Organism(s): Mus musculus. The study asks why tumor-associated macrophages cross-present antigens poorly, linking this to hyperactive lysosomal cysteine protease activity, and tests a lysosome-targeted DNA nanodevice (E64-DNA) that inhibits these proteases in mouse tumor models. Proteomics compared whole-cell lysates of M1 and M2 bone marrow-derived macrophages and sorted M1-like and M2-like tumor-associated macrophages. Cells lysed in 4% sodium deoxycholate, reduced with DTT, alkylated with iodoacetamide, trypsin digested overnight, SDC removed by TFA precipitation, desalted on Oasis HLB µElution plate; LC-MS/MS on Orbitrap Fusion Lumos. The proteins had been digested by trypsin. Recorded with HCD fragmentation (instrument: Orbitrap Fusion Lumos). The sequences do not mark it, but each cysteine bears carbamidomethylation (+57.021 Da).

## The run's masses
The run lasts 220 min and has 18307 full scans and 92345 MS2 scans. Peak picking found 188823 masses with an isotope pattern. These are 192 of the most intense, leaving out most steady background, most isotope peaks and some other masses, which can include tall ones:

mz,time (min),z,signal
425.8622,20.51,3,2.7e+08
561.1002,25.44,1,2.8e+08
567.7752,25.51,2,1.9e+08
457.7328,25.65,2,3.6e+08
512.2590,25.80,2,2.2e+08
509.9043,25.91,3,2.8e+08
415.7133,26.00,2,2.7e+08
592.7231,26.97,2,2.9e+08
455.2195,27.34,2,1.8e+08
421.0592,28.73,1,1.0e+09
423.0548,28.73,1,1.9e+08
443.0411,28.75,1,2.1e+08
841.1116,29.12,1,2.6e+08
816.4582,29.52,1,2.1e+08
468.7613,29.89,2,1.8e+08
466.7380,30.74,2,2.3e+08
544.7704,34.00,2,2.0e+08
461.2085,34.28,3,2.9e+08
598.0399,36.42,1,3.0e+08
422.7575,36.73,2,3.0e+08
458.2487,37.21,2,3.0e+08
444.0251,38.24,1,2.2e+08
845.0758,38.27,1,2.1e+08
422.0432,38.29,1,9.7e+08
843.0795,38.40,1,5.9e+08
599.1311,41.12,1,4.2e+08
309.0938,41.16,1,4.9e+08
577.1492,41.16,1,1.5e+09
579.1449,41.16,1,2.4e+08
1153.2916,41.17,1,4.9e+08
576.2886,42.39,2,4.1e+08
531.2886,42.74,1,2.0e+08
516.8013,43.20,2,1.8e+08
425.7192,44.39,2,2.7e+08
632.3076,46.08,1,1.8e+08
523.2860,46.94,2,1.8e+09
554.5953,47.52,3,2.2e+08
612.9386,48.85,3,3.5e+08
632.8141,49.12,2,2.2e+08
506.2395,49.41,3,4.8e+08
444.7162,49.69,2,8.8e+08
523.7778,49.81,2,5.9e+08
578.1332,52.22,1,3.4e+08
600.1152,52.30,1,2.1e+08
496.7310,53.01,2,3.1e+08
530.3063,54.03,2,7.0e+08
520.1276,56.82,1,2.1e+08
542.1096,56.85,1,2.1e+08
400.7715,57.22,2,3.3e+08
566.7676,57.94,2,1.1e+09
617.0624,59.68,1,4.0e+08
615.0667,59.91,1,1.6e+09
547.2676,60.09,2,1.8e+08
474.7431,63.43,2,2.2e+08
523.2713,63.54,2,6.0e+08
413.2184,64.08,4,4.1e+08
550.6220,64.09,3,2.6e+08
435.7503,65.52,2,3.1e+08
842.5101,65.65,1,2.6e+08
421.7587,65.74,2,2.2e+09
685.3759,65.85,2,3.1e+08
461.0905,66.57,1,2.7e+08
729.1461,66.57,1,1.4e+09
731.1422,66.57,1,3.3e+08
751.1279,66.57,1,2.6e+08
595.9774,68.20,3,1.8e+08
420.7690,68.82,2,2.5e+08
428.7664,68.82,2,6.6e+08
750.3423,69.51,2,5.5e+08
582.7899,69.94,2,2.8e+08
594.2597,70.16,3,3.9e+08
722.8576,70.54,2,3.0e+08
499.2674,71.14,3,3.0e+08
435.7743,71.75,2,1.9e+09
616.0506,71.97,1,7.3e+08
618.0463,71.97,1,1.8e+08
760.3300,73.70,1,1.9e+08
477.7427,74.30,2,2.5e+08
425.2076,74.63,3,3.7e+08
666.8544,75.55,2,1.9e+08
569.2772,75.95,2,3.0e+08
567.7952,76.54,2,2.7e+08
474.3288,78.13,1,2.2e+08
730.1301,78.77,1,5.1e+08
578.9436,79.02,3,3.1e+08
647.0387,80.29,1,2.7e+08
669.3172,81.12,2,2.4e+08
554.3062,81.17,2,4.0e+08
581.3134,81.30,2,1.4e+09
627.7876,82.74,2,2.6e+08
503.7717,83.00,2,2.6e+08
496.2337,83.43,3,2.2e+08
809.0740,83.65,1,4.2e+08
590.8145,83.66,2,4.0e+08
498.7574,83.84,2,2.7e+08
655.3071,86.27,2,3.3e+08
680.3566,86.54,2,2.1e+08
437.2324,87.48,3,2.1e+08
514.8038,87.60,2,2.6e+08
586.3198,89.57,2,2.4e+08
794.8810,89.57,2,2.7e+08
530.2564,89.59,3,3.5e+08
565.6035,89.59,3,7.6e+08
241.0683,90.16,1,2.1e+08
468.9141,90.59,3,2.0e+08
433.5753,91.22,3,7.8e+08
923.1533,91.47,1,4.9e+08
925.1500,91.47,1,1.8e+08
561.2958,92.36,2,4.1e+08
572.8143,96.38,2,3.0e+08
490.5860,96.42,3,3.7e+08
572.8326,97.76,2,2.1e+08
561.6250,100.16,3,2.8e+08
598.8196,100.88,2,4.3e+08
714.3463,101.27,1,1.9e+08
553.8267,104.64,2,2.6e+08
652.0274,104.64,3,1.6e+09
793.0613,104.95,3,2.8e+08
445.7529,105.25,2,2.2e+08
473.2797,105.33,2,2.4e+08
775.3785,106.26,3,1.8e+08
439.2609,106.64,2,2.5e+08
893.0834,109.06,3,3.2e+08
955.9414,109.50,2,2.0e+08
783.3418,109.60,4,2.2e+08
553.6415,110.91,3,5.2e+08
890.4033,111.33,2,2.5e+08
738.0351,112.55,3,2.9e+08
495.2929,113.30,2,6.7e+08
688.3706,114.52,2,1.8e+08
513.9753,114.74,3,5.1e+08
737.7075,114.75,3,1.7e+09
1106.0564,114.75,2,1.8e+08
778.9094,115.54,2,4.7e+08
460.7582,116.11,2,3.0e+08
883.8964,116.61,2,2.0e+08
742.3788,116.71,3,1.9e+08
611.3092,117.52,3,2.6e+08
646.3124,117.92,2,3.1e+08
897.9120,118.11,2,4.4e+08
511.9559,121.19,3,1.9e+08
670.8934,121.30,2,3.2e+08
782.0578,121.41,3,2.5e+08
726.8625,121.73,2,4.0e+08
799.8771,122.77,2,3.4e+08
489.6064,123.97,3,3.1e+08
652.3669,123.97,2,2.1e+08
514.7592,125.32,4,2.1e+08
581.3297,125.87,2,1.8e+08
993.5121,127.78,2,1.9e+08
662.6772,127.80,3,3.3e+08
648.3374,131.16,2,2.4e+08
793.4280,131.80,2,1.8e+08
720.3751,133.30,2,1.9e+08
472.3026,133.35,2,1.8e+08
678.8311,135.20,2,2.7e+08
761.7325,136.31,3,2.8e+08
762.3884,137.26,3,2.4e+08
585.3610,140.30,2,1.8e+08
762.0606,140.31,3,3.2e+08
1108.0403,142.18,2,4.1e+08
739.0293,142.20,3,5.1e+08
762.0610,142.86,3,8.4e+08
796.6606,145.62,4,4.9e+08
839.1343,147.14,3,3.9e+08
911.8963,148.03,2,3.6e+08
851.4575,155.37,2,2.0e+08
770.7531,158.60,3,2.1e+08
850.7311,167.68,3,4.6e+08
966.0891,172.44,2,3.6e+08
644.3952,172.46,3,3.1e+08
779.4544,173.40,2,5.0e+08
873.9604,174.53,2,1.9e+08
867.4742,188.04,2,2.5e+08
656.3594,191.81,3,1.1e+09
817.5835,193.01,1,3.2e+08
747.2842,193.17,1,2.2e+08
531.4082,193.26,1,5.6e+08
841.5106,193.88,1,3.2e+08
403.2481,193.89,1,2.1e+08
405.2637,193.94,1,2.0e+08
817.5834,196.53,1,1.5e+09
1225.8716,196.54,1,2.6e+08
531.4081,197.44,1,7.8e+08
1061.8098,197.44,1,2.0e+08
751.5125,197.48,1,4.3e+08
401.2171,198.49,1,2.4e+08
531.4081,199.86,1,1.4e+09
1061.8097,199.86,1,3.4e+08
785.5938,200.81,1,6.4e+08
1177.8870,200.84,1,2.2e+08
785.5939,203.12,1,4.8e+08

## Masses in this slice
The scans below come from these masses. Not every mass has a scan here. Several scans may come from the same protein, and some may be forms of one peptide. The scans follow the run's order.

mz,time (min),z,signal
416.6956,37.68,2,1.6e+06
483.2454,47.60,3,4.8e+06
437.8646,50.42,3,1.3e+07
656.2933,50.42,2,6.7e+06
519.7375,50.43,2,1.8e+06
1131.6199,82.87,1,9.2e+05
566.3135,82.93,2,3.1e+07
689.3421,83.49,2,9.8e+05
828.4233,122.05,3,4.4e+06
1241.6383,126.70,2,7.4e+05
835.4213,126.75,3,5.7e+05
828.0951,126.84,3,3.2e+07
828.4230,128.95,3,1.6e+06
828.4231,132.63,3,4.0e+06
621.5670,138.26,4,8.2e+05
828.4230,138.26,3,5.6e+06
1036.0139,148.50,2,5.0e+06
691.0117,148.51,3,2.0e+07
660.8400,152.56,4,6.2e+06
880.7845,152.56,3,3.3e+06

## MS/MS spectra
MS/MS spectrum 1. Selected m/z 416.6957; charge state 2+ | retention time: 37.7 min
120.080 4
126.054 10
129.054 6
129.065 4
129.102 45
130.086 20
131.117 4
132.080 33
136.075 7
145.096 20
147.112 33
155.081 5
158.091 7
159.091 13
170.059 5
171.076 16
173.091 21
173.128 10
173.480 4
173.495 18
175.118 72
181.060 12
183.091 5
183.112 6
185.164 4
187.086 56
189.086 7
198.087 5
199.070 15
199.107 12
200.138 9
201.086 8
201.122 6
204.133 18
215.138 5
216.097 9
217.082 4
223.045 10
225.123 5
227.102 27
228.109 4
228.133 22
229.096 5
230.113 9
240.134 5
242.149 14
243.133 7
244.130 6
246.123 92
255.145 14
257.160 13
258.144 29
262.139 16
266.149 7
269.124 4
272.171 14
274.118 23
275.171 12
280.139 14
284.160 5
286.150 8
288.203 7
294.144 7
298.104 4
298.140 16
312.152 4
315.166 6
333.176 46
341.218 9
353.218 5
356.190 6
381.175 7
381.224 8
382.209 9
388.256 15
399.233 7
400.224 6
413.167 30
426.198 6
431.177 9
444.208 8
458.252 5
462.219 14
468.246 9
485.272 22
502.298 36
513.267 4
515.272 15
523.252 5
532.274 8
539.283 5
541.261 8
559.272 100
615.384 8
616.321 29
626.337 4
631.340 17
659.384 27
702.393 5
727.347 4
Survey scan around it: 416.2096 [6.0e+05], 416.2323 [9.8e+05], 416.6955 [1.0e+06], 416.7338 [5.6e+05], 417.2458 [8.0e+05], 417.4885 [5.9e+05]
Peak identities: y1-18 at 129.102, y1-17 at 130.086, y1 at 147.112, imm W at 159.091, y2-18 at 244.130, a2 at 246.123, y2 at 262.139, b2 at 274.118, y5(2+) at 280.139, PEA internal at 298.140, y3-18 at 315.166, y3 at 333.176, PEAD internal at 413.167, y4-18 at 444.208, y4 at 462.219, y5-18 at 541.261, y5 at 559.272, y6-18 at 727.347
Best candidate: SWPEADK, firm
Protein: Macrophage galactose N-acetyl-galactosamine specific lectin 2 (Mgl2, A9XX86)

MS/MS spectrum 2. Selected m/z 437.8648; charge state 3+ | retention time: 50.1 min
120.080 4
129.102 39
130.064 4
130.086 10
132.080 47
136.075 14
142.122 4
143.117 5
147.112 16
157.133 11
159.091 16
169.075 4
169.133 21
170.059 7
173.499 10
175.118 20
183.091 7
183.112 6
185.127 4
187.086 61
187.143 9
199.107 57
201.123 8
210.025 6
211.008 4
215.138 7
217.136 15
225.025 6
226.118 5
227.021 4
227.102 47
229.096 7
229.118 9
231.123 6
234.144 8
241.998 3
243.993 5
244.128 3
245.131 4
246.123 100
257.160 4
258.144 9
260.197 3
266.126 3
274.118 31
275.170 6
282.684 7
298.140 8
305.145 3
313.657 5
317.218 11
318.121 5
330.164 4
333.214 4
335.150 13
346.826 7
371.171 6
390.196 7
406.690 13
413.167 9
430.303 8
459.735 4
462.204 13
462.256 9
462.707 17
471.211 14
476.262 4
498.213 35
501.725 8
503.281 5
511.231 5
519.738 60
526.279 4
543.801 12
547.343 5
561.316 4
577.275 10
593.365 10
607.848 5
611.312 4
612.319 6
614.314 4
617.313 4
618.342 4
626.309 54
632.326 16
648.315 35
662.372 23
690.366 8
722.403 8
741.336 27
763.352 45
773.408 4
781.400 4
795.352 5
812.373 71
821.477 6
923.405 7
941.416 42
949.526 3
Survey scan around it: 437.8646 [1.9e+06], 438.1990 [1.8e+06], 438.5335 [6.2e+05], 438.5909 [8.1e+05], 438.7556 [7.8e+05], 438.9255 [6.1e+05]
Relative to scan 1, this peptide measures about 479.20 Da heavier. The peaks in common include scan 1's b2. Shifted by that mass, divided by the ion's charge: that scan's y1 to 626.309 (y4 here), y2 to 741.336 (y5 here), y3 to 812.373 (y6 here), y4 to 941.416 (y7 here), y5(2+) to 519.738 (y8(2+) here).
Peak identities: imm Y at 136.075, imm W at 159.091, y1 at 175.118, PE-28 internal at 199.107, PE internal at 227.102, DK internal at 244.128, a2 at 246.123, b2 at 274.118, PEA internal at 298.140, y4-17(2+) at 305.145, y4(2+) at 313.657, y2-17 at 318.121, y2 at 335.150, y8(3+) at 346.826, b3 at 371.171, y6(2+) at 406.690, PEAD internal at 413.167, y7-18(2+) at 462.204, y7(2+) at 471.211, y3 at 498.213, y8(2+) at 519.738, y4 at 626.309, y5 at 741.336, y6-17 at 795.352, y6 at 812.373, y7-18 at 923.405, y7 at 941.416
Best candidate: SWPEADKYCR, firm
Protein: Macrophage galactose N-acetyl-galactosamine specific lectin 2 (Mgl2, A9XX86)

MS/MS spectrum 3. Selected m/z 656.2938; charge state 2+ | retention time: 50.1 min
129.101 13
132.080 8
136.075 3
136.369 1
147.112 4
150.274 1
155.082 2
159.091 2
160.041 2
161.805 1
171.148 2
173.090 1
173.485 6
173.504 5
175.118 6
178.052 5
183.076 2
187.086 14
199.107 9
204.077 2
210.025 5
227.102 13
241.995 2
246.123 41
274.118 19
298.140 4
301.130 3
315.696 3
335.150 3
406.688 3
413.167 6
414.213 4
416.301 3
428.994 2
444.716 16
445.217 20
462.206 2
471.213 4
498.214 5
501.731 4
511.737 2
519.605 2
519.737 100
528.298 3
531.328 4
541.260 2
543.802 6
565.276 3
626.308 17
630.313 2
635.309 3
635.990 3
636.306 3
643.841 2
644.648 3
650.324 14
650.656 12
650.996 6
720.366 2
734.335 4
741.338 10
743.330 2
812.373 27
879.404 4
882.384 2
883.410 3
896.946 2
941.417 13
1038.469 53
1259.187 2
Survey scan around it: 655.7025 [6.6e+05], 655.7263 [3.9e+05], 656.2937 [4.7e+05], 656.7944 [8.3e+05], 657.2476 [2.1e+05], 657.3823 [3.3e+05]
The same neutral mass as scan 2, in a different charge state and at about the same time. Recurring here: that scan's y3, y4, y5, y6, y6(2+), y7, y7(2+) and y8(2+).
Peak identities: imm Y at 136.075, imm W at 159.091, y1 at 175.118, PE-28 internal at 199.107, PE internal at 227.102, a2 at 246.123, b2 at 274.118, PEA internal at 298.140, y2 at 335.150, y6(2+) at 406.688, PEAD internal at 413.167, y7-18(2+) at 462.206, y7(2+) at 471.213, y3 at 498.214, y8(2+) at 519.737, PEADK internal at 541.260, y4 at 626.308, y5 at 741.338, y6 at 812.373, y7 at 941.417, y8 at 1038.469
Best candidate: SWPEADKYCR, firm
Protein: Macrophage galactose N-acetyl-galactosamine specific lectin 2 (Mgl2, A9XX86)

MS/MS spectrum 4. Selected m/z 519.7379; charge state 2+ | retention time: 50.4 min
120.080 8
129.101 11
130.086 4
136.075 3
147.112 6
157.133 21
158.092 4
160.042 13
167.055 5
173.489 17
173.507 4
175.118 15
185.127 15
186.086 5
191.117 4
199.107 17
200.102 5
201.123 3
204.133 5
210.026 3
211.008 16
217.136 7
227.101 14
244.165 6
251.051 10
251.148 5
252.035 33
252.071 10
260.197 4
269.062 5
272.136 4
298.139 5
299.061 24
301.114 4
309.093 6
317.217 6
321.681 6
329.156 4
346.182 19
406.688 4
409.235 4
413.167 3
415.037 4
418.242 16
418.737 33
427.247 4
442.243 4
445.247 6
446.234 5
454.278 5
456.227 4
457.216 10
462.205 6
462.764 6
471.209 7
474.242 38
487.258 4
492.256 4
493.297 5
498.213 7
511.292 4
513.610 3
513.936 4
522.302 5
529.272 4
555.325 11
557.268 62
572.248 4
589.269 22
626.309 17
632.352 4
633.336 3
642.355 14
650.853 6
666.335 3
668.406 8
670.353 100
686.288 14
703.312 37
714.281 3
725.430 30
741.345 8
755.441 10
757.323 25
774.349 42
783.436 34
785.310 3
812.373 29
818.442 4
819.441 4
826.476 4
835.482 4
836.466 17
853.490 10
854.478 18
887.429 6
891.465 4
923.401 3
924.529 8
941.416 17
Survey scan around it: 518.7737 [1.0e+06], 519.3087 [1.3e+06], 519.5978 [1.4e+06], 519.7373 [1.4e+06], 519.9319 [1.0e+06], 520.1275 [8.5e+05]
Against scan 2, this peptide measures about 273.11 Da lighter. The two peak together, so the shorter may have broken off the longer in the ion source. Recurring here: scan 2's y1, y3, y4, y5, y6, y6(2+), y7 and y7(2+).
Peak identities: imm Y at 136.075, y1-17 at 158.092, y1 at 175.118, a2 at 199.107, b2 at 227.101, b3 at 298.139, y6(2+) at 406.688, b4 at 413.167, y7-18(2+) at 462.205, y7(2+) at 471.209, y3 at 498.213, y4 at 626.309, y5 at 741.345, y6 at 812.373, y7-18 at 923.401, y7 at 941.416
Best candidate: PEADKYCR, good
Protein: Macrophage galactose N-acetyl-galactosamine specific lectin 2 (Mgl2, A9XX86)

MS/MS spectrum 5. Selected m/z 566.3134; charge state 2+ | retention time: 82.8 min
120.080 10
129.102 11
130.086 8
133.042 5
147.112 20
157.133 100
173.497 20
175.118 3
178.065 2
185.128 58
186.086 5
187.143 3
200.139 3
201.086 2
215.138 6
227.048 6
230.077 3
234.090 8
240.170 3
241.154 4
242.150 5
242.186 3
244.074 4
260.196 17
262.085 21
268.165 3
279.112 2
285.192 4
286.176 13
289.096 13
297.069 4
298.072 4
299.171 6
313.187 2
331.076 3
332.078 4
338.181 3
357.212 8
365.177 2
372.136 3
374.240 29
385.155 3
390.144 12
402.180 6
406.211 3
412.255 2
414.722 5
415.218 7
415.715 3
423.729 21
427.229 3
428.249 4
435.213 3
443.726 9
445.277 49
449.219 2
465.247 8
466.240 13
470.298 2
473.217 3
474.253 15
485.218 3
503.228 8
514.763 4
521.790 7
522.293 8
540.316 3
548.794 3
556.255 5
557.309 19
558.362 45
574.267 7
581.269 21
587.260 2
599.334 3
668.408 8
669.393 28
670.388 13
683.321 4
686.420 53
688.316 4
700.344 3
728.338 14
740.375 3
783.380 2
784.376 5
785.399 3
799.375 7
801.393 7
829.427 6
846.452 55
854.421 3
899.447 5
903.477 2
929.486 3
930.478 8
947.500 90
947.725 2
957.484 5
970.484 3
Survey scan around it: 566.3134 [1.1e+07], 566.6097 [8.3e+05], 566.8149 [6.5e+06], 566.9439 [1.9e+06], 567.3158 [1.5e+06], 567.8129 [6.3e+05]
Peak identities: y1-18 at 129.102, y1-17 at 130.086, imm C(cam) at 133.042, y1 at 147.112, a2 at 157.133, b2 at 185.128, AN internal at 186.086, LT-28 internal at 187.143, LT internal at 215.138, TC-28 internal at 234.090, QL internal at 242.150, y2-18 at 242.186, TC-18 internal at 244.074, y2 at 260.196, TC internal at 262.085, b3-18 at 268.165, b3 at 286.176, CQ internal at 289.096, LAN internal at 299.171, QLA internal at 313.187, y3-17 at 357.212, TCQ-18 internal at 372.136, y3 at 374.240, TCQ internal at 390.144, CQL internal at 402.180, LANL internal at 412.255, y7-17(2+) at 415.218, y7(2+) at 423.729, QLAN internal at 427.229, y4-17 at 428.249, y4 at 445.277, y8-18(2+) at 465.247, CQLA internal at 473.217, y8(2+) at 474.253, LTCQ internal at 503.228, y9-18(2+) at 521.790, y9-18(2+)+i at 522.293, b5-18 at 556.255, prec-18(2+) at 557.309, y5 at 558.362, b5 at 574.267, y6-17 at 669.393, y6 at 686.420, b7-18 at 740.375, y7-17 at 829.427, y7 at 846.452, b8-18 at 854.421, y8-18 at 929.486, y8-17 at 930.478, y8 at 947.500
Best candidate: ALTCQLANLK, firm
Protein: Macrophage galactose N-acetyl-galactosamine specific lectin 2 (Mgl2, A9XX86)

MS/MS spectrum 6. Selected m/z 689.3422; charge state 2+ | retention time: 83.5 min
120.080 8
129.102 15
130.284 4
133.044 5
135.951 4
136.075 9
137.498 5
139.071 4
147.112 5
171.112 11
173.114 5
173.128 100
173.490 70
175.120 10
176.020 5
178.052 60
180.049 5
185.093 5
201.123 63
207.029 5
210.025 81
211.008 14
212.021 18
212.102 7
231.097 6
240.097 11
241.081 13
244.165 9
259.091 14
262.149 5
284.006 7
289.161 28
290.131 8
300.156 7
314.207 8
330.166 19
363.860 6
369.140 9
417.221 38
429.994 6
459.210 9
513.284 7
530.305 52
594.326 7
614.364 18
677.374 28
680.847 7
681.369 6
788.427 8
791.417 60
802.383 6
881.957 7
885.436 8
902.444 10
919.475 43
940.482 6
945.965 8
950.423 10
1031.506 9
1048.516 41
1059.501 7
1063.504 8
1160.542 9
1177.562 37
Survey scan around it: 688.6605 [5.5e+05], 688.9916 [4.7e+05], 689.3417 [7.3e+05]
Peak identities: imm F at 120.080, a2 at 173.128, y1 at 175.120, b2 at 201.123, EE-28 internal at 231.097, EE-18 internal at 241.081, EE internal at 259.091, y2 at 289.161, b3 at 330.166, y3 at 417.221, b4 at 459.210, y4-17 at 513.284, y4 at 530.305, y5 at 677.374, y6 at 791.417, y7-17 at 902.444, y7 at 919.475, y8 at 1048.516, y9-17 at 1160.542, y9 at 1177.562
Best candidate: SLEEQNFLQNR, firm
Protein: Macrophage galactose N-acetyl-galactosamine specific lectin 2 (Mgl2, A9XX86)

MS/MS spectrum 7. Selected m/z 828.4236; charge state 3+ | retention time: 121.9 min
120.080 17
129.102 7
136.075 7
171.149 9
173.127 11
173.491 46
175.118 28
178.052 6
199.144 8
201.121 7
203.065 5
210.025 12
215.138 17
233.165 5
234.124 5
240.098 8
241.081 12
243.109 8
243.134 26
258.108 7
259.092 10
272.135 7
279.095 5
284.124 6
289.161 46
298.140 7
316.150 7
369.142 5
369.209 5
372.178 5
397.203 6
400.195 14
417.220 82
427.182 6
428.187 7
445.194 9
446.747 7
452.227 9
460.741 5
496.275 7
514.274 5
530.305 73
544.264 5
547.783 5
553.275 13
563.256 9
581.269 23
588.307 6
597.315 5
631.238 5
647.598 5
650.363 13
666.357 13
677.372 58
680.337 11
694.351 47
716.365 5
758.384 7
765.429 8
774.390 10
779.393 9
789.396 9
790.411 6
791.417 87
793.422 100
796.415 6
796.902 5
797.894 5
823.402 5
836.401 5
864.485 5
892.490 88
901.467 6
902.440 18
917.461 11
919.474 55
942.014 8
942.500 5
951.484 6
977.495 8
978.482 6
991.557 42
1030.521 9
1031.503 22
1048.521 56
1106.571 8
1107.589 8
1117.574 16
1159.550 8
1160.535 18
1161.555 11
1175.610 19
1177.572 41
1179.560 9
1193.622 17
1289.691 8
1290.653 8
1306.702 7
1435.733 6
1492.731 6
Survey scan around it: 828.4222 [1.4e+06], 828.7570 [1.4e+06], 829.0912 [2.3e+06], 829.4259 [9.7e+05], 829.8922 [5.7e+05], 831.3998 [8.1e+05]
Compared with scan 6, this peptide measures about 1105.58 Da heavier. Shared peaks include that scan's y2, y3, y4, y5, y6, y7, y8 and y9. Shifted by that mass: scan 6's b2 to 1306.702 (b12 here), b3 to 1435.733 (b13 here).
Peak identities: imm F at 120.080, VV-28 internal at 171.149, SL-28 internal at 173.127, y1 at 175.118, VV internal at 199.144, SL internal at 201.121, N[Deamidated]S internal at 203.065, a2 at 215.138, EQ-18 internal at 240.098, EE-18 internal at 241.081, QN internal at 243.109, b2 at 243.134, EQ internal at 258.108, EE internal at 259.092, y2-17 at 272.135, y2 at 289.161, N[Deamidated]SL-18 internal at 298.140, N[Deamidated]SL internal at 316.150, LEE internal at 372.178, y3-17 at 400.195, y3 at 417.220, b4-17 at 427.182, N[Deamidated]SLE internal at 445.194, b8(2+) at 446.747, NSHL internal at 452.227, y4 at 530.305, a5 at 553.275, b5-18 at 563.256, b5 at 581.269, b11-18(2+) at 588.307, b11(2+) at 597.315, a6 at 666.357, y5 at 677.372, y11-18(2+) at 680.337, b6 at 694.351, a7 at 765.429, y6-17 at 774.390, y6 at 791.417, b7 at 793.422, b8 at 892.490, y7-17 at 902.440, y7 at 919.474, b9 at 991.557, y8 at 1048.521, y9-18 at 1159.550, y9-17 at 1160.535, b11-18 at 1175.610, y9 at 1177.572, b11 at 1193.622, y10 at 1290.653, b12 at 1306.702, b13 at 1435.733
Best candidate: LENSHLVVVN[Deamidated]SLEEQNFLQNR, firm
Protein: Macrophage galactose N-acetyl-galactosamine specific lectin 2 (Mgl2, A9XX86)

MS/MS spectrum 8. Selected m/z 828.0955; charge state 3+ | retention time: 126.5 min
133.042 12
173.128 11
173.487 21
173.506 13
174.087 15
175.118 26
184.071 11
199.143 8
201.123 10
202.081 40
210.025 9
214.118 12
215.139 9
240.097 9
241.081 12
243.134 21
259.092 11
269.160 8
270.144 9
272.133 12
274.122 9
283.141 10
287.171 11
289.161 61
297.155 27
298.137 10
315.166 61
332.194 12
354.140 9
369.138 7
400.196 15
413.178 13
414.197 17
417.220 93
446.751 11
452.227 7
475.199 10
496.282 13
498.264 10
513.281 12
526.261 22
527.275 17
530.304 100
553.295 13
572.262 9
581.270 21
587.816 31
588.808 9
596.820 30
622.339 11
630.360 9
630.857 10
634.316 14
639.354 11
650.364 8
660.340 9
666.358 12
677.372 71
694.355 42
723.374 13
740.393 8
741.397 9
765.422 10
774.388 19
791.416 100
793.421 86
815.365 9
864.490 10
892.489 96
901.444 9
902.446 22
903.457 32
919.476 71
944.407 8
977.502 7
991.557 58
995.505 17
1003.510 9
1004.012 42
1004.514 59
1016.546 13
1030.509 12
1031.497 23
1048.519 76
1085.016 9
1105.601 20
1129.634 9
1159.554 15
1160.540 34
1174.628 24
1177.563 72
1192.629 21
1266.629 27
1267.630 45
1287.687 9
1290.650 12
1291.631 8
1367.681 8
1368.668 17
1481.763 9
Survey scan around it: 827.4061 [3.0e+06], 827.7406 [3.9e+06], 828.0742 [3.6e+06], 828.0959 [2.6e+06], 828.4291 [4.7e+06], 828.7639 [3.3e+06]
Relative to scan 7, the neutral mass is about 0.98 Da lighter. The peaks in common include that scan's y3, y4, y5, y6, y7, y8, y9 and y10. Shifted by that mass, divided by the ion's charge: scan 7's b11 to 1192.629, b11(2+) to 596.820.
Peak identities: SL-28 internal at 173.128, y1 at 175.118, VV internal at 199.143, SL internal at 201.123, VN internal at 214.118, a2 at 215.139, EE-18 internal at 241.081, b2 at 243.134, EE internal at 259.092, y2-17 at 272.133, y2 at 289.161, y3-17 at 400.196, y3 at 417.220, b8(2+) at 446.751, NSHL internal at 452.227, b9(2+) at 496.282, y4-17 at 513.281, y4 at 530.304, b5 at 581.270, b11-18(2+) at 587.816, b11(2+) at 596.820, y5-17 at 660.340, a6 at 666.358, y5 at 677.372, b6 at 694.355, a7 at 765.422, y6-17 at 774.388, y6 at 791.416, b7 at 793.421, a8 at 864.490, b8 at 892.489, y7-17 at 902.446, b16(2+) at 903.457, y7 at 919.476, b9 at 991.557, y8-18 at 1030.509, y8-17 at 1031.497, y8 at 1048.519, b10 at 1105.601, y9-18 at 1159.554, y9-17 at 1160.540, b11-18 at 1174.628, y9 at 1177.563, b11 at 1192.629, y10 at 1290.650
Best candidate: LENSHLVVVNSLEEQNFLQNR, firm
Protein: Macrophage galactose N-acetyl-galactosamine specific lectin 2 (Mgl2, A9XX86)
Another precursor seems to contribute: NSLCPSGGNILTPLLQQDCHQK (3+, m/z 827.41): b2 at 202.081, b3 at 315.166, b4 at 475.199, y4 at 572.262, y10 at 1266.629, y11 at 1367.681

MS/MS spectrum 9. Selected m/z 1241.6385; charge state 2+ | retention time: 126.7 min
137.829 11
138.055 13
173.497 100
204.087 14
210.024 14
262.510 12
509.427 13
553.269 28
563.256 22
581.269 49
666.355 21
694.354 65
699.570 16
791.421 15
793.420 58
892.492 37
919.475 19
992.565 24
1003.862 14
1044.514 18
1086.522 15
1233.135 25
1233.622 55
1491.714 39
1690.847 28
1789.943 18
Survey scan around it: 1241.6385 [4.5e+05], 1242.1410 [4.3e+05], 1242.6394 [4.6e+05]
Same neutral mass as scan 8, at another charge and at about the same time. The peaks in common include that scan's b5, b6, b7, b8, y6 and y7.
Peak identities: a5 at 553.269, b5-18 at 563.256, b5 at 581.269, a6 at 666.355, b6 at 694.354, y6 at 791.421, b7 at 793.420, b8 at 892.492, y7 at 919.475, prec-17(2+) at 1233.135, y12 at 1491.714
Best candidate: LENSHLVVVNSLEEQNFLQNR, good
Protein: Macrophage galactose N-acetyl-galactosamine specific lectin 2 (Mgl2, A9XX86)

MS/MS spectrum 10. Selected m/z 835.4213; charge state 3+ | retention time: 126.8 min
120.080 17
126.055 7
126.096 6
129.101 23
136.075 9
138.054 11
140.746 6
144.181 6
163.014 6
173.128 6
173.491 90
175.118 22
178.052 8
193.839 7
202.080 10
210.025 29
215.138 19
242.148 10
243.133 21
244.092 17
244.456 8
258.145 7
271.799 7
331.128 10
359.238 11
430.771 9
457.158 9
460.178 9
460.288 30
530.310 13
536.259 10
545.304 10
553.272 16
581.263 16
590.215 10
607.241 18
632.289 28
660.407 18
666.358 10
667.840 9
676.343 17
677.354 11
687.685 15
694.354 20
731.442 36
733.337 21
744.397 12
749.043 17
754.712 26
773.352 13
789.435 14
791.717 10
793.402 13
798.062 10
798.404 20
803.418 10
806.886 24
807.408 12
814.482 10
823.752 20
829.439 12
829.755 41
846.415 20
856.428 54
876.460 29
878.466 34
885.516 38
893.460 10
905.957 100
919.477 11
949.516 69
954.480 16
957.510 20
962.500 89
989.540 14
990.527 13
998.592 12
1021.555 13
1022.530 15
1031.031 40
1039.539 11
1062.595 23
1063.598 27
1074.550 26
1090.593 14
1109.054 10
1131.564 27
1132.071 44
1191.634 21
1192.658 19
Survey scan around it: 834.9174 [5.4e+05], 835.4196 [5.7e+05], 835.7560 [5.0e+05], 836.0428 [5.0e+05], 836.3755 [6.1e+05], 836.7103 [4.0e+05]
Compared with scan 8, the neutral mass is about 21.98 Da heavier. Recurring here: that scan's b2, b5, b6, y1, y4 and y7.
Peak identities: imm F at 120.080, y1 at 175.118, a2 at 215.138, b2 at 243.133, ENS internal at 331.128, y4 at 530.310, a5 at 553.272, b5 at 581.263, a6 at 666.358, b6-18 at 676.343, b6 at 694.354, y19(3+) at 754.712, b14(2+) at 793.402, y13(2+) at 806.886, prec-17(3+) at 829.755, y14(2+) at 856.428, y15(2+) at 905.957, y7 at 919.477, y16(2+) at 962.500, y17-17(2+) at 1022.530, y17(2+) at 1031.031, y18(2+) at 1074.550, y19(2+) at 1131.564, y19(2+)+i at 1132.071
Best candidate: LENSHLVVVNSLEEQNFLQNR + a sodium ion in place of a proton (+21.982 Da) (site open), good
Protein: Macrophage galactose N-acetyl-galactosamine specific lectin 2 (Mgl2, A9XX86)

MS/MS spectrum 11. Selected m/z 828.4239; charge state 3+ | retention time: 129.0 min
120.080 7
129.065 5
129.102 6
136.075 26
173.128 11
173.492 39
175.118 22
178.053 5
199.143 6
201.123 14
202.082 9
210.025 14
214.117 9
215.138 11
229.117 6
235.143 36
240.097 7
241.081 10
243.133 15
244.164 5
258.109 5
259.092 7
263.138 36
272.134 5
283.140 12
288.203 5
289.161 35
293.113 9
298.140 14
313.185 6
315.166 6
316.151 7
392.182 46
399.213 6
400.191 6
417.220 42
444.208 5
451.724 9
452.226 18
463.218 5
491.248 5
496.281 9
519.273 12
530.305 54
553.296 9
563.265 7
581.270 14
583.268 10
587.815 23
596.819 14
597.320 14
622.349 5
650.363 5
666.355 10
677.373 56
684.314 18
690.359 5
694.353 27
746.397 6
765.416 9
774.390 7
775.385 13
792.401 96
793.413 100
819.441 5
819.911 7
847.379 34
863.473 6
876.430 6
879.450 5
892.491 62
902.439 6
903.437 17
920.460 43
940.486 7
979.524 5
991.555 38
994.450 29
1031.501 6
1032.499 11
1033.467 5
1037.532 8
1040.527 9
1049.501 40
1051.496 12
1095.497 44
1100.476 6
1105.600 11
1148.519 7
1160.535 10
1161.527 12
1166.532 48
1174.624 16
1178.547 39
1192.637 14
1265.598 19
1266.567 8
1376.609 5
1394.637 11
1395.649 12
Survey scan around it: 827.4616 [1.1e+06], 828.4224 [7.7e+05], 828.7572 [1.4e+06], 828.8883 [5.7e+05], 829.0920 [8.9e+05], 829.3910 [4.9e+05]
Same precursor as scan 7, but 7 min later. A modification may sit on another residue here, which would move the fragments between the two sites. The peaks in common include scan 7's b7, b8, b9, y1, y2, y3, y4 and y5.
Peak identities: imm F at 120.080, SL-28 internal at 173.128, y1 at 175.118, VV internal at 199.143, SL internal at 201.123, NS internal at 202.082, VN internal at 214.117, a2 at 215.138, EQ-18 internal at 240.097, EE-18 internal at 241.081, b2 at 243.133, EQ internal at 258.109, EE internal at 259.092, y2-17 at 272.134, y2 at 289.161, VVN internal at 313.185, NSL internal at 315.166, y3-18 at 399.213, y3-17 at 400.191, y3 at 417.220, b4 at 444.208, y7-17(2+) at 452.226, b9(2+) at 496.281, y4 at 530.305, b10(2+) at 553.296, b5-18 at 563.265, b5 at 581.270, b11-18(2+) at 587.815, b11(2+) at 596.819, b11(2+)+i at 597.320, a6 at 666.355, y5 at 677.373, b6 at 694.353, y6 at 792.401, b7 at 793.413, b8 at 892.491, y7-17 at 903.437, y7 at 920.460, b9 at 991.555, y8-18 at 1031.501, y8 at 1049.501, b10 at 1105.600, y9-18 at 1160.535, y9-17 at 1161.527, b11-18 at 1174.624, y9 at 1178.547, b11 at 1192.637
Best candidate: LENSHLVVVNSLEEQN[Deamidated]FLQNR, firm
Protein: Macrophage galactose N-acetyl-galactosamine specific lectin 2 (Mgl2, A9XX86)

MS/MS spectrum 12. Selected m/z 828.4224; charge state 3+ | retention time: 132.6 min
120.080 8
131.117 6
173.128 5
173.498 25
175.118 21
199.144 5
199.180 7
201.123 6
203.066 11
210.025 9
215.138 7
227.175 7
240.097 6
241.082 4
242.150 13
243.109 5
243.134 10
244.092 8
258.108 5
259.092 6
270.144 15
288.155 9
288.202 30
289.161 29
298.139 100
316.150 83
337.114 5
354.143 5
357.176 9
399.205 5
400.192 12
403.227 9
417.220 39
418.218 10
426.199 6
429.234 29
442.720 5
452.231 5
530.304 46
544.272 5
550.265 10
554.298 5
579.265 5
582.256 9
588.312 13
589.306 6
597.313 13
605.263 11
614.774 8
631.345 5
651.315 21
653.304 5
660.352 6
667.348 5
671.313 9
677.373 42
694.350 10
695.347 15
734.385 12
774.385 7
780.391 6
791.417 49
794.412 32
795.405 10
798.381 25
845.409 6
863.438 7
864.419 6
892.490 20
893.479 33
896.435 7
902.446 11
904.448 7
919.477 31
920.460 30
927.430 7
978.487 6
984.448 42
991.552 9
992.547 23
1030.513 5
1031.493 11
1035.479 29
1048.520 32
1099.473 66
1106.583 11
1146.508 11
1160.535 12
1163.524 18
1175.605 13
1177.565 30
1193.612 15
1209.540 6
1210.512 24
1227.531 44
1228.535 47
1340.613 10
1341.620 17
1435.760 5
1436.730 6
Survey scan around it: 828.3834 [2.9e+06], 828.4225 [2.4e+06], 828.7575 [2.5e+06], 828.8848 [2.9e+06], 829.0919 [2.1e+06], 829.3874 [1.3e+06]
The same precursor as scan 7, but 11 min later. A modification may sit on another residue here, which would move the fragments between the two sites. The peaks in common include that scan's y2, y3, y4, y5, y6, y7, y8 and y9.
Peak identities: imm F at 120.080, y1 at 175.118, a2 at 215.138, b2 at 243.134, y2 at 289.161, y3-17 at 400.192, y3 at 417.220, y4 at 530.304, b5 at 582.256, b11-18(2+) at 588.312, b11(2+) at 597.313, y5-17 at 660.352, a6 at 667.348, y5 at 677.373, b6 at 695.347, y6-17 at 774.385, y6 at 791.417, b7 at 794.412, b8 at 893.479, y7-17 at 902.446, y7 at 919.477, b9 at 992.547, y8-18 at 1030.513, y8-17 at 1031.493, y8 at 1048.520, b10 at 1106.583, y9-17 at 1160.535, b11-18 at 1175.605, y9 at 1177.565, b11 at 1193.612, b13 at 1435.760
Best candidate: LEN[Deamidated]SHLVVVNSLEEQNFLQNR, tentative
Protein: Macrophage galactose N-acetyl-galactosamine specific lectin 2 (Mgl2, A9XX86), if the peptide is right

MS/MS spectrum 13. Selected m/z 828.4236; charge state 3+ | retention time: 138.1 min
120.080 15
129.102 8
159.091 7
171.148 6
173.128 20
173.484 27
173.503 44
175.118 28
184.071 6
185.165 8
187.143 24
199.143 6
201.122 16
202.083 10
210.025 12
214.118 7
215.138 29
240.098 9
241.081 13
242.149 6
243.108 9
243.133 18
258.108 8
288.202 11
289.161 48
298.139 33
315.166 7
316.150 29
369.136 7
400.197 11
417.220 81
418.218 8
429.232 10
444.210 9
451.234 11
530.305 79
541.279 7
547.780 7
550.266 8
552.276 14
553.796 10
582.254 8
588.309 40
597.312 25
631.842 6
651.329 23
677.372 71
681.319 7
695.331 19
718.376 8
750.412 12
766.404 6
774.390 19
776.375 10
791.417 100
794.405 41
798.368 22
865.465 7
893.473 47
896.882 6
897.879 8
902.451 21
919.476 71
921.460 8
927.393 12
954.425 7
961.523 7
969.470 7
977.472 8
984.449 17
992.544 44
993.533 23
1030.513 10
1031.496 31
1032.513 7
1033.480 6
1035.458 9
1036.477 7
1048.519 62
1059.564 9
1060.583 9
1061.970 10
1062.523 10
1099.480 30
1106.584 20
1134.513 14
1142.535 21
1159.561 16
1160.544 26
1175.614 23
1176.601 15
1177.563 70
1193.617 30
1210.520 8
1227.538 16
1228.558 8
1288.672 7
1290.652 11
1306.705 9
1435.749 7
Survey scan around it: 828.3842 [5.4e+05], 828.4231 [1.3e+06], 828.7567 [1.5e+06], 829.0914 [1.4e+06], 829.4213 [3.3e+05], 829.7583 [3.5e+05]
Same precursor as scan 7, but 16 min later. A modification may sit on another residue here, which would move the fragments between the two sites. Shared peaks include that scan's y3, y4, y5, y6, y7, y8, y9 and y10.
Peak identities: imm F at 120.080, VV-28 internal at 171.148, SL-28 internal at 173.128, y1 at 175.118, NS-18 internal at 184.071, VV internal at 199.143, SL internal at 201.122, NS internal at 202.083, VN internal at 214.118, a2 at 215.138, EQ-18 internal at 240.098, LQ internal at 242.149, QN internal at 243.108, b2 at 243.133, EQ internal at 258.108, y2 at 289.161, NSL internal at 315.166, y3-17 at 400.197, y3 at 417.220, NSLE internal at 444.210, y4 at 530.305, b10(2+) at 553.796, b5 at 582.254, b11-18(2+) at 588.309, b11(2+) at 597.312, y5 at 677.372, b6 at 695.331, b13(2+) at 718.376, y6-17 at 774.390, y6 at 791.417, b7 at 794.405, b8 at 893.473, y7-17 at 902.451, y7 at 919.476, b17(2+) at 977.472, b9 at 992.544, y8-18 at 1030.513, y8-17 at 1031.496, y8 at 1048.519, b10 at 1106.584, y9-18 at 1159.561, y9-17 at 1160.544, b11-18 at 1175.614, b11-17 at 1176.601, y9 at 1177.563, b11 at 1193.617, y10 at 1290.652, b12 at 1306.705, b13 at 1435.749
Best candidate: LEN[Deamidated]SHLVVVNSLEEQNFLQNR, good
Protein: Macrophage galactose N-acetyl-galactosamine specific lectin 2 (Mgl2, A9XX86)

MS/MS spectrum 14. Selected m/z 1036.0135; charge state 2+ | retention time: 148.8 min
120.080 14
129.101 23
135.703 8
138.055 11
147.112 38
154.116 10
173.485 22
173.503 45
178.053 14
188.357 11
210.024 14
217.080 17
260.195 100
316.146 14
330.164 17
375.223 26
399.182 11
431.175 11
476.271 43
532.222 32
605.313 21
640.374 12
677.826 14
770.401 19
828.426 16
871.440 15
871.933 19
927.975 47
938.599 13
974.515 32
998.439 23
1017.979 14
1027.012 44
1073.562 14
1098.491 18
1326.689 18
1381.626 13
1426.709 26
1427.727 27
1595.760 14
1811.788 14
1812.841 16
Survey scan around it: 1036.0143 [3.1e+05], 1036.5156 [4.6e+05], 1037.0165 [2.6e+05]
Peak identities: y1-18 at 129.101, y1 at 147.112, b2 at 217.080, y2 at 260.195, b3 at 330.164, y3 at 375.223, b4-18 at 399.182, DLSD internal at 431.175, y4 at 476.271, b5 at 532.222, y5 at 605.313, y13(2+) at 770.401, y15(2+) at 871.440, y16(2+) at 927.975, y8 at 974.515, b9 at 998.439, prec-18(2+) at 1027.012, y9 at 1073.562, y12 at 1426.709, b14 at 1595.760
Best candidate: TDLSDLTDHVQQLETDLK, firm
Protein: Macrophage galactose N-acetyl-galactosamine specific lectin 2 (Mgl2, A9XX86)

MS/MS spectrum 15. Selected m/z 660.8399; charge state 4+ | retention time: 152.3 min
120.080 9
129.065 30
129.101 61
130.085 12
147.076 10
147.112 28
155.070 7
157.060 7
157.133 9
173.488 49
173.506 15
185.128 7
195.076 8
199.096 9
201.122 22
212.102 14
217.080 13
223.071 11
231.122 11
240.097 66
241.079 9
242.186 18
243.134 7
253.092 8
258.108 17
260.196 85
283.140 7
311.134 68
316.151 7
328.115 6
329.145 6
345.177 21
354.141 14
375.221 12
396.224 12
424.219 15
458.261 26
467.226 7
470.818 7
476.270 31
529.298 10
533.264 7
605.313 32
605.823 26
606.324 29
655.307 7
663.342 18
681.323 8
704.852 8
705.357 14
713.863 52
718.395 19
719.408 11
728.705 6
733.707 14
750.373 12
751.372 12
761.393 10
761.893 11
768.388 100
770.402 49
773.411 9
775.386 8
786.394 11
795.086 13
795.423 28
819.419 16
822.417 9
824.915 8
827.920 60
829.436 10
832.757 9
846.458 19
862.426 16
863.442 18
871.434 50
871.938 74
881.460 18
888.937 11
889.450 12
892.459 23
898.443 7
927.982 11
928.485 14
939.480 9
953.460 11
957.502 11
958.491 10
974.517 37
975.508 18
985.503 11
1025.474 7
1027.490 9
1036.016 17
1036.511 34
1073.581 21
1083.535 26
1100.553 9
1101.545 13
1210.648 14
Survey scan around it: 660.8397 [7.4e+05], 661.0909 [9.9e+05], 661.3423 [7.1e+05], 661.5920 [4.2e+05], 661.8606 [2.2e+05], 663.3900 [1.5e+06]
Compared with scan 14, this peptide measures about 569.32 Da heavier. Recurring here: that scan's y3, y4, y5, y8, y9, y13(2+), y15(2+) and y16(2+). Shifted by that mass: scan 14's b2 to 786.394 (b7 here), b5 to 1101.545 (b10 here).
Peak identities: y1-18 at 129.101, y1-17 at 130.085, y1 at 147.112, AL-28 internal at 157.133, AL internal at 185.128, LS internal at 201.122, TD internal at 217.080, b2-18 at 240.097, b2-17 at 241.079, y2-18 at 242.186, LE internal at 243.134, DH internal at 253.092, b2 at 258.108, y2 at 260.196, b3-18 at 311.134, DLS internal at 316.151, b3 at 329.145, KTD internal at 345.177, TDH internal at 354.141, y3 at 375.221, b4-18 at 424.219, y4-18 at 458.261, LTDH internal at 467.226, y4 at 476.270, y5 at 605.313, y10(2+) at 605.823, y10(2+)+i at 606.324, y11(2+) at 663.342, y12-18(2+) at 704.852, y12-17(2+) at 705.357, y12(2+) at 713.863, y6 at 718.395, y19(3+) at 733.707, y13-18(2+) at 761.393, y13-17(2+) at 761.893, b7-18 at 768.388, y13(2+) at 770.402, b14-18(2+) at 775.386, b7 at 786.394, y21(3+) at 795.086, y21(3+)+i at 795.423, b15-18(2+) at 824.915, y14(2+) at 827.920, y7-17 at 829.436, y7 at 846.458, y15-18(2+) at 862.426, y15(2+) at 871.434, y15(2+)+i at 871.938, b8-18 at 881.460, b16-18(2+) at 888.937, y16(2+) at 927.982, y16(2+)+i at 928.485, b17-17(2+) at 953.460, y8-17 at 957.502, y8 at 974.517, y17(2+) at 985.503, y18-17(2+) at 1027.490, y18(2+) at 1036.016, y18(2+)+i at 1036.511, y9 at 1073.581, b10-18 at 1083.535, b10 at 1101.545, y10 at 1210.648
Best candidate: EQALKTDLSDLTDHVQQLETDLK, firm
Protein: Macrophage galactose N-acetyl-galactosamine specific lectin 2 (Mgl2, A9XX86)

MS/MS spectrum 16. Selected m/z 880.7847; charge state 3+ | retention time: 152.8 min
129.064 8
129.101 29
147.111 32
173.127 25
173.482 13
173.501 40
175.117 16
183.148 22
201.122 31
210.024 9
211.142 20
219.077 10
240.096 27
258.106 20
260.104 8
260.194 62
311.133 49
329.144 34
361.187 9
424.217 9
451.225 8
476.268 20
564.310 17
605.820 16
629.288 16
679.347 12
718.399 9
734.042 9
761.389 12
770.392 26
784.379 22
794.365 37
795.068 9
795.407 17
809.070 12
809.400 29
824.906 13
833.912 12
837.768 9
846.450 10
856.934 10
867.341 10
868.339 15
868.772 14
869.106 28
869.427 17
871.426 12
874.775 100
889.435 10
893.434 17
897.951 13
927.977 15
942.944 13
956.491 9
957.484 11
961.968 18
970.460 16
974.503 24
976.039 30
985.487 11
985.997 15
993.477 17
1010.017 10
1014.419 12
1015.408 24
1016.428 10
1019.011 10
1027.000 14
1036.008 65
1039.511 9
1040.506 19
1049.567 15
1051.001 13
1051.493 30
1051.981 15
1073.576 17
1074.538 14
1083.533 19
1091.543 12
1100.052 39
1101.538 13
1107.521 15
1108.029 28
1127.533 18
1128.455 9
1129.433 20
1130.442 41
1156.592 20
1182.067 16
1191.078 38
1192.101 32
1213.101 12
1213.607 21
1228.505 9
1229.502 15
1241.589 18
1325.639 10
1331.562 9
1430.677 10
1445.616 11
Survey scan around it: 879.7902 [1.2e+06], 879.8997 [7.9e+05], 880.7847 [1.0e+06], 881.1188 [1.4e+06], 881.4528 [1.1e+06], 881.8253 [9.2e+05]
Same neutral mass as scan 15, at another charge and at about the same time. The peaks in common include scan 15's y8, y9, y10(2+), y13(2+), y15(2+), y16(2+), y17(2+) and y18(2+).
Peak identities: y1-18 at 129.101, y1 at 147.111, LS-28 internal at 173.127, LS internal at 201.122, b2-18 at 240.096, b2 at 258.106, y2 at 260.194, b3-18 at 311.133, b3 at 329.144, b4-18 at 424.217, y4 at 476.268, y10(2+) at 605.820, y6 at 718.399, y13-18(2+) at 761.389, y13(2+) at 770.392, b14(2+) at 784.379, b15-18(2+) at 824.906, b15(2+) at 833.912, y22(3+) at 837.768, y7 at 846.450, y15(2+) at 871.426, prec-18(3+) at 874.775, b16-17(2+) at 889.435, b16(2+) at 897.951, y16(2+) at 927.977, y8-18 at 956.491, y8-17 at 957.484, b17(2+) at 961.968, y8 at 974.503, y17(2+) at 985.487, y17(2+)+i at 985.997, y18-18(2+) at 1027.000, y18(2+) at 1036.008, y9 at 1073.576, b10-18 at 1083.533, y19-17(2+) at 1091.543, y19(2+) at 1100.052, b10 at 1101.538, y20(2+) at 1156.592, b21-18(2+) at 1182.067, b21(2+) at 1191.078, y21(2+) at 1192.101, b13 at 1430.677
Best candidate: EQALKTDLSDLTDHVQQLETDLK, firm
Protein: Macrophage galactose N-acetyl-galactosamine specific lectin 2 (Mgl2, A9XX86)

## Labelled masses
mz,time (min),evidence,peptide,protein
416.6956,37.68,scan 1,SWPEADK,Mgl2
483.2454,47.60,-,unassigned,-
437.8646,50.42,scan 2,SWPEADKYCR,Mgl2
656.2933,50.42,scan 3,SWPEADKYCR,Mgl2
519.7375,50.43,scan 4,PEADKYCR,Mgl2
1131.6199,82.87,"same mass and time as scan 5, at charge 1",ALTCQLANLK,Mgl2
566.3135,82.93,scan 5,ALTCQLANLK,Mgl2
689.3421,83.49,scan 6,SLEEQNFLQNR,Mgl2
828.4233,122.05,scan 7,LENSHLVVVN[Deamidated]SLEEQNFLQNR,Mgl2
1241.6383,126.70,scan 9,LENSHLVVVNSLEEQNFLQNR,Mgl2
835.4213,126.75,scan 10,"LENSHLVVVNSLEEQNFLQNR plus a sodium ion in place of a proton (+21.982 Da), site not determined",Mgl2
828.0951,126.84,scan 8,LENSHLVVVNSLEEQNFLQNR,Mgl2
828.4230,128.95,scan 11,LENSHLVVVNSLEEQN[Deamidated]FLQNR,Mgl2
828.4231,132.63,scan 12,LEN[Deamidated]SHLVVVNSLEEQNFLQNR (uncertain),"Mgl2, if the peptide is right"
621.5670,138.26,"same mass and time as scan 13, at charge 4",LEN[Deamidated]SHLVVVNSLEEQNFLQNR,Mgl2
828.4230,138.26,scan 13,LEN[Deamidated]SHLVVVNSLEEQNFLQNR,Mgl2
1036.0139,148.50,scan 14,TDLSDLTDHVQQLETDLK,Mgl2
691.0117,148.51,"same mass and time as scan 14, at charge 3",TDLSDLTDHVQQLETDLK,Mgl2
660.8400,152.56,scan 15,EQALKTDLSDLTDHVQQLETDLK,Mgl2
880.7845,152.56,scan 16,EQALKTDLSDLTDHVQQLETDLK,Mgl2

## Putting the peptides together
- Scans 1, 2, 3, 4, 5, 6, 7, 8, 9, 10, 11, 13, 14, 15 and 16: 8 peptides of Macrophage galactose N-acetyl-galactosamine specific lectin 2 (Mgl2, A9XX86). These scans cover residues 149-181 and 210-240 of its 381 residues. Scan 12 may belong here too.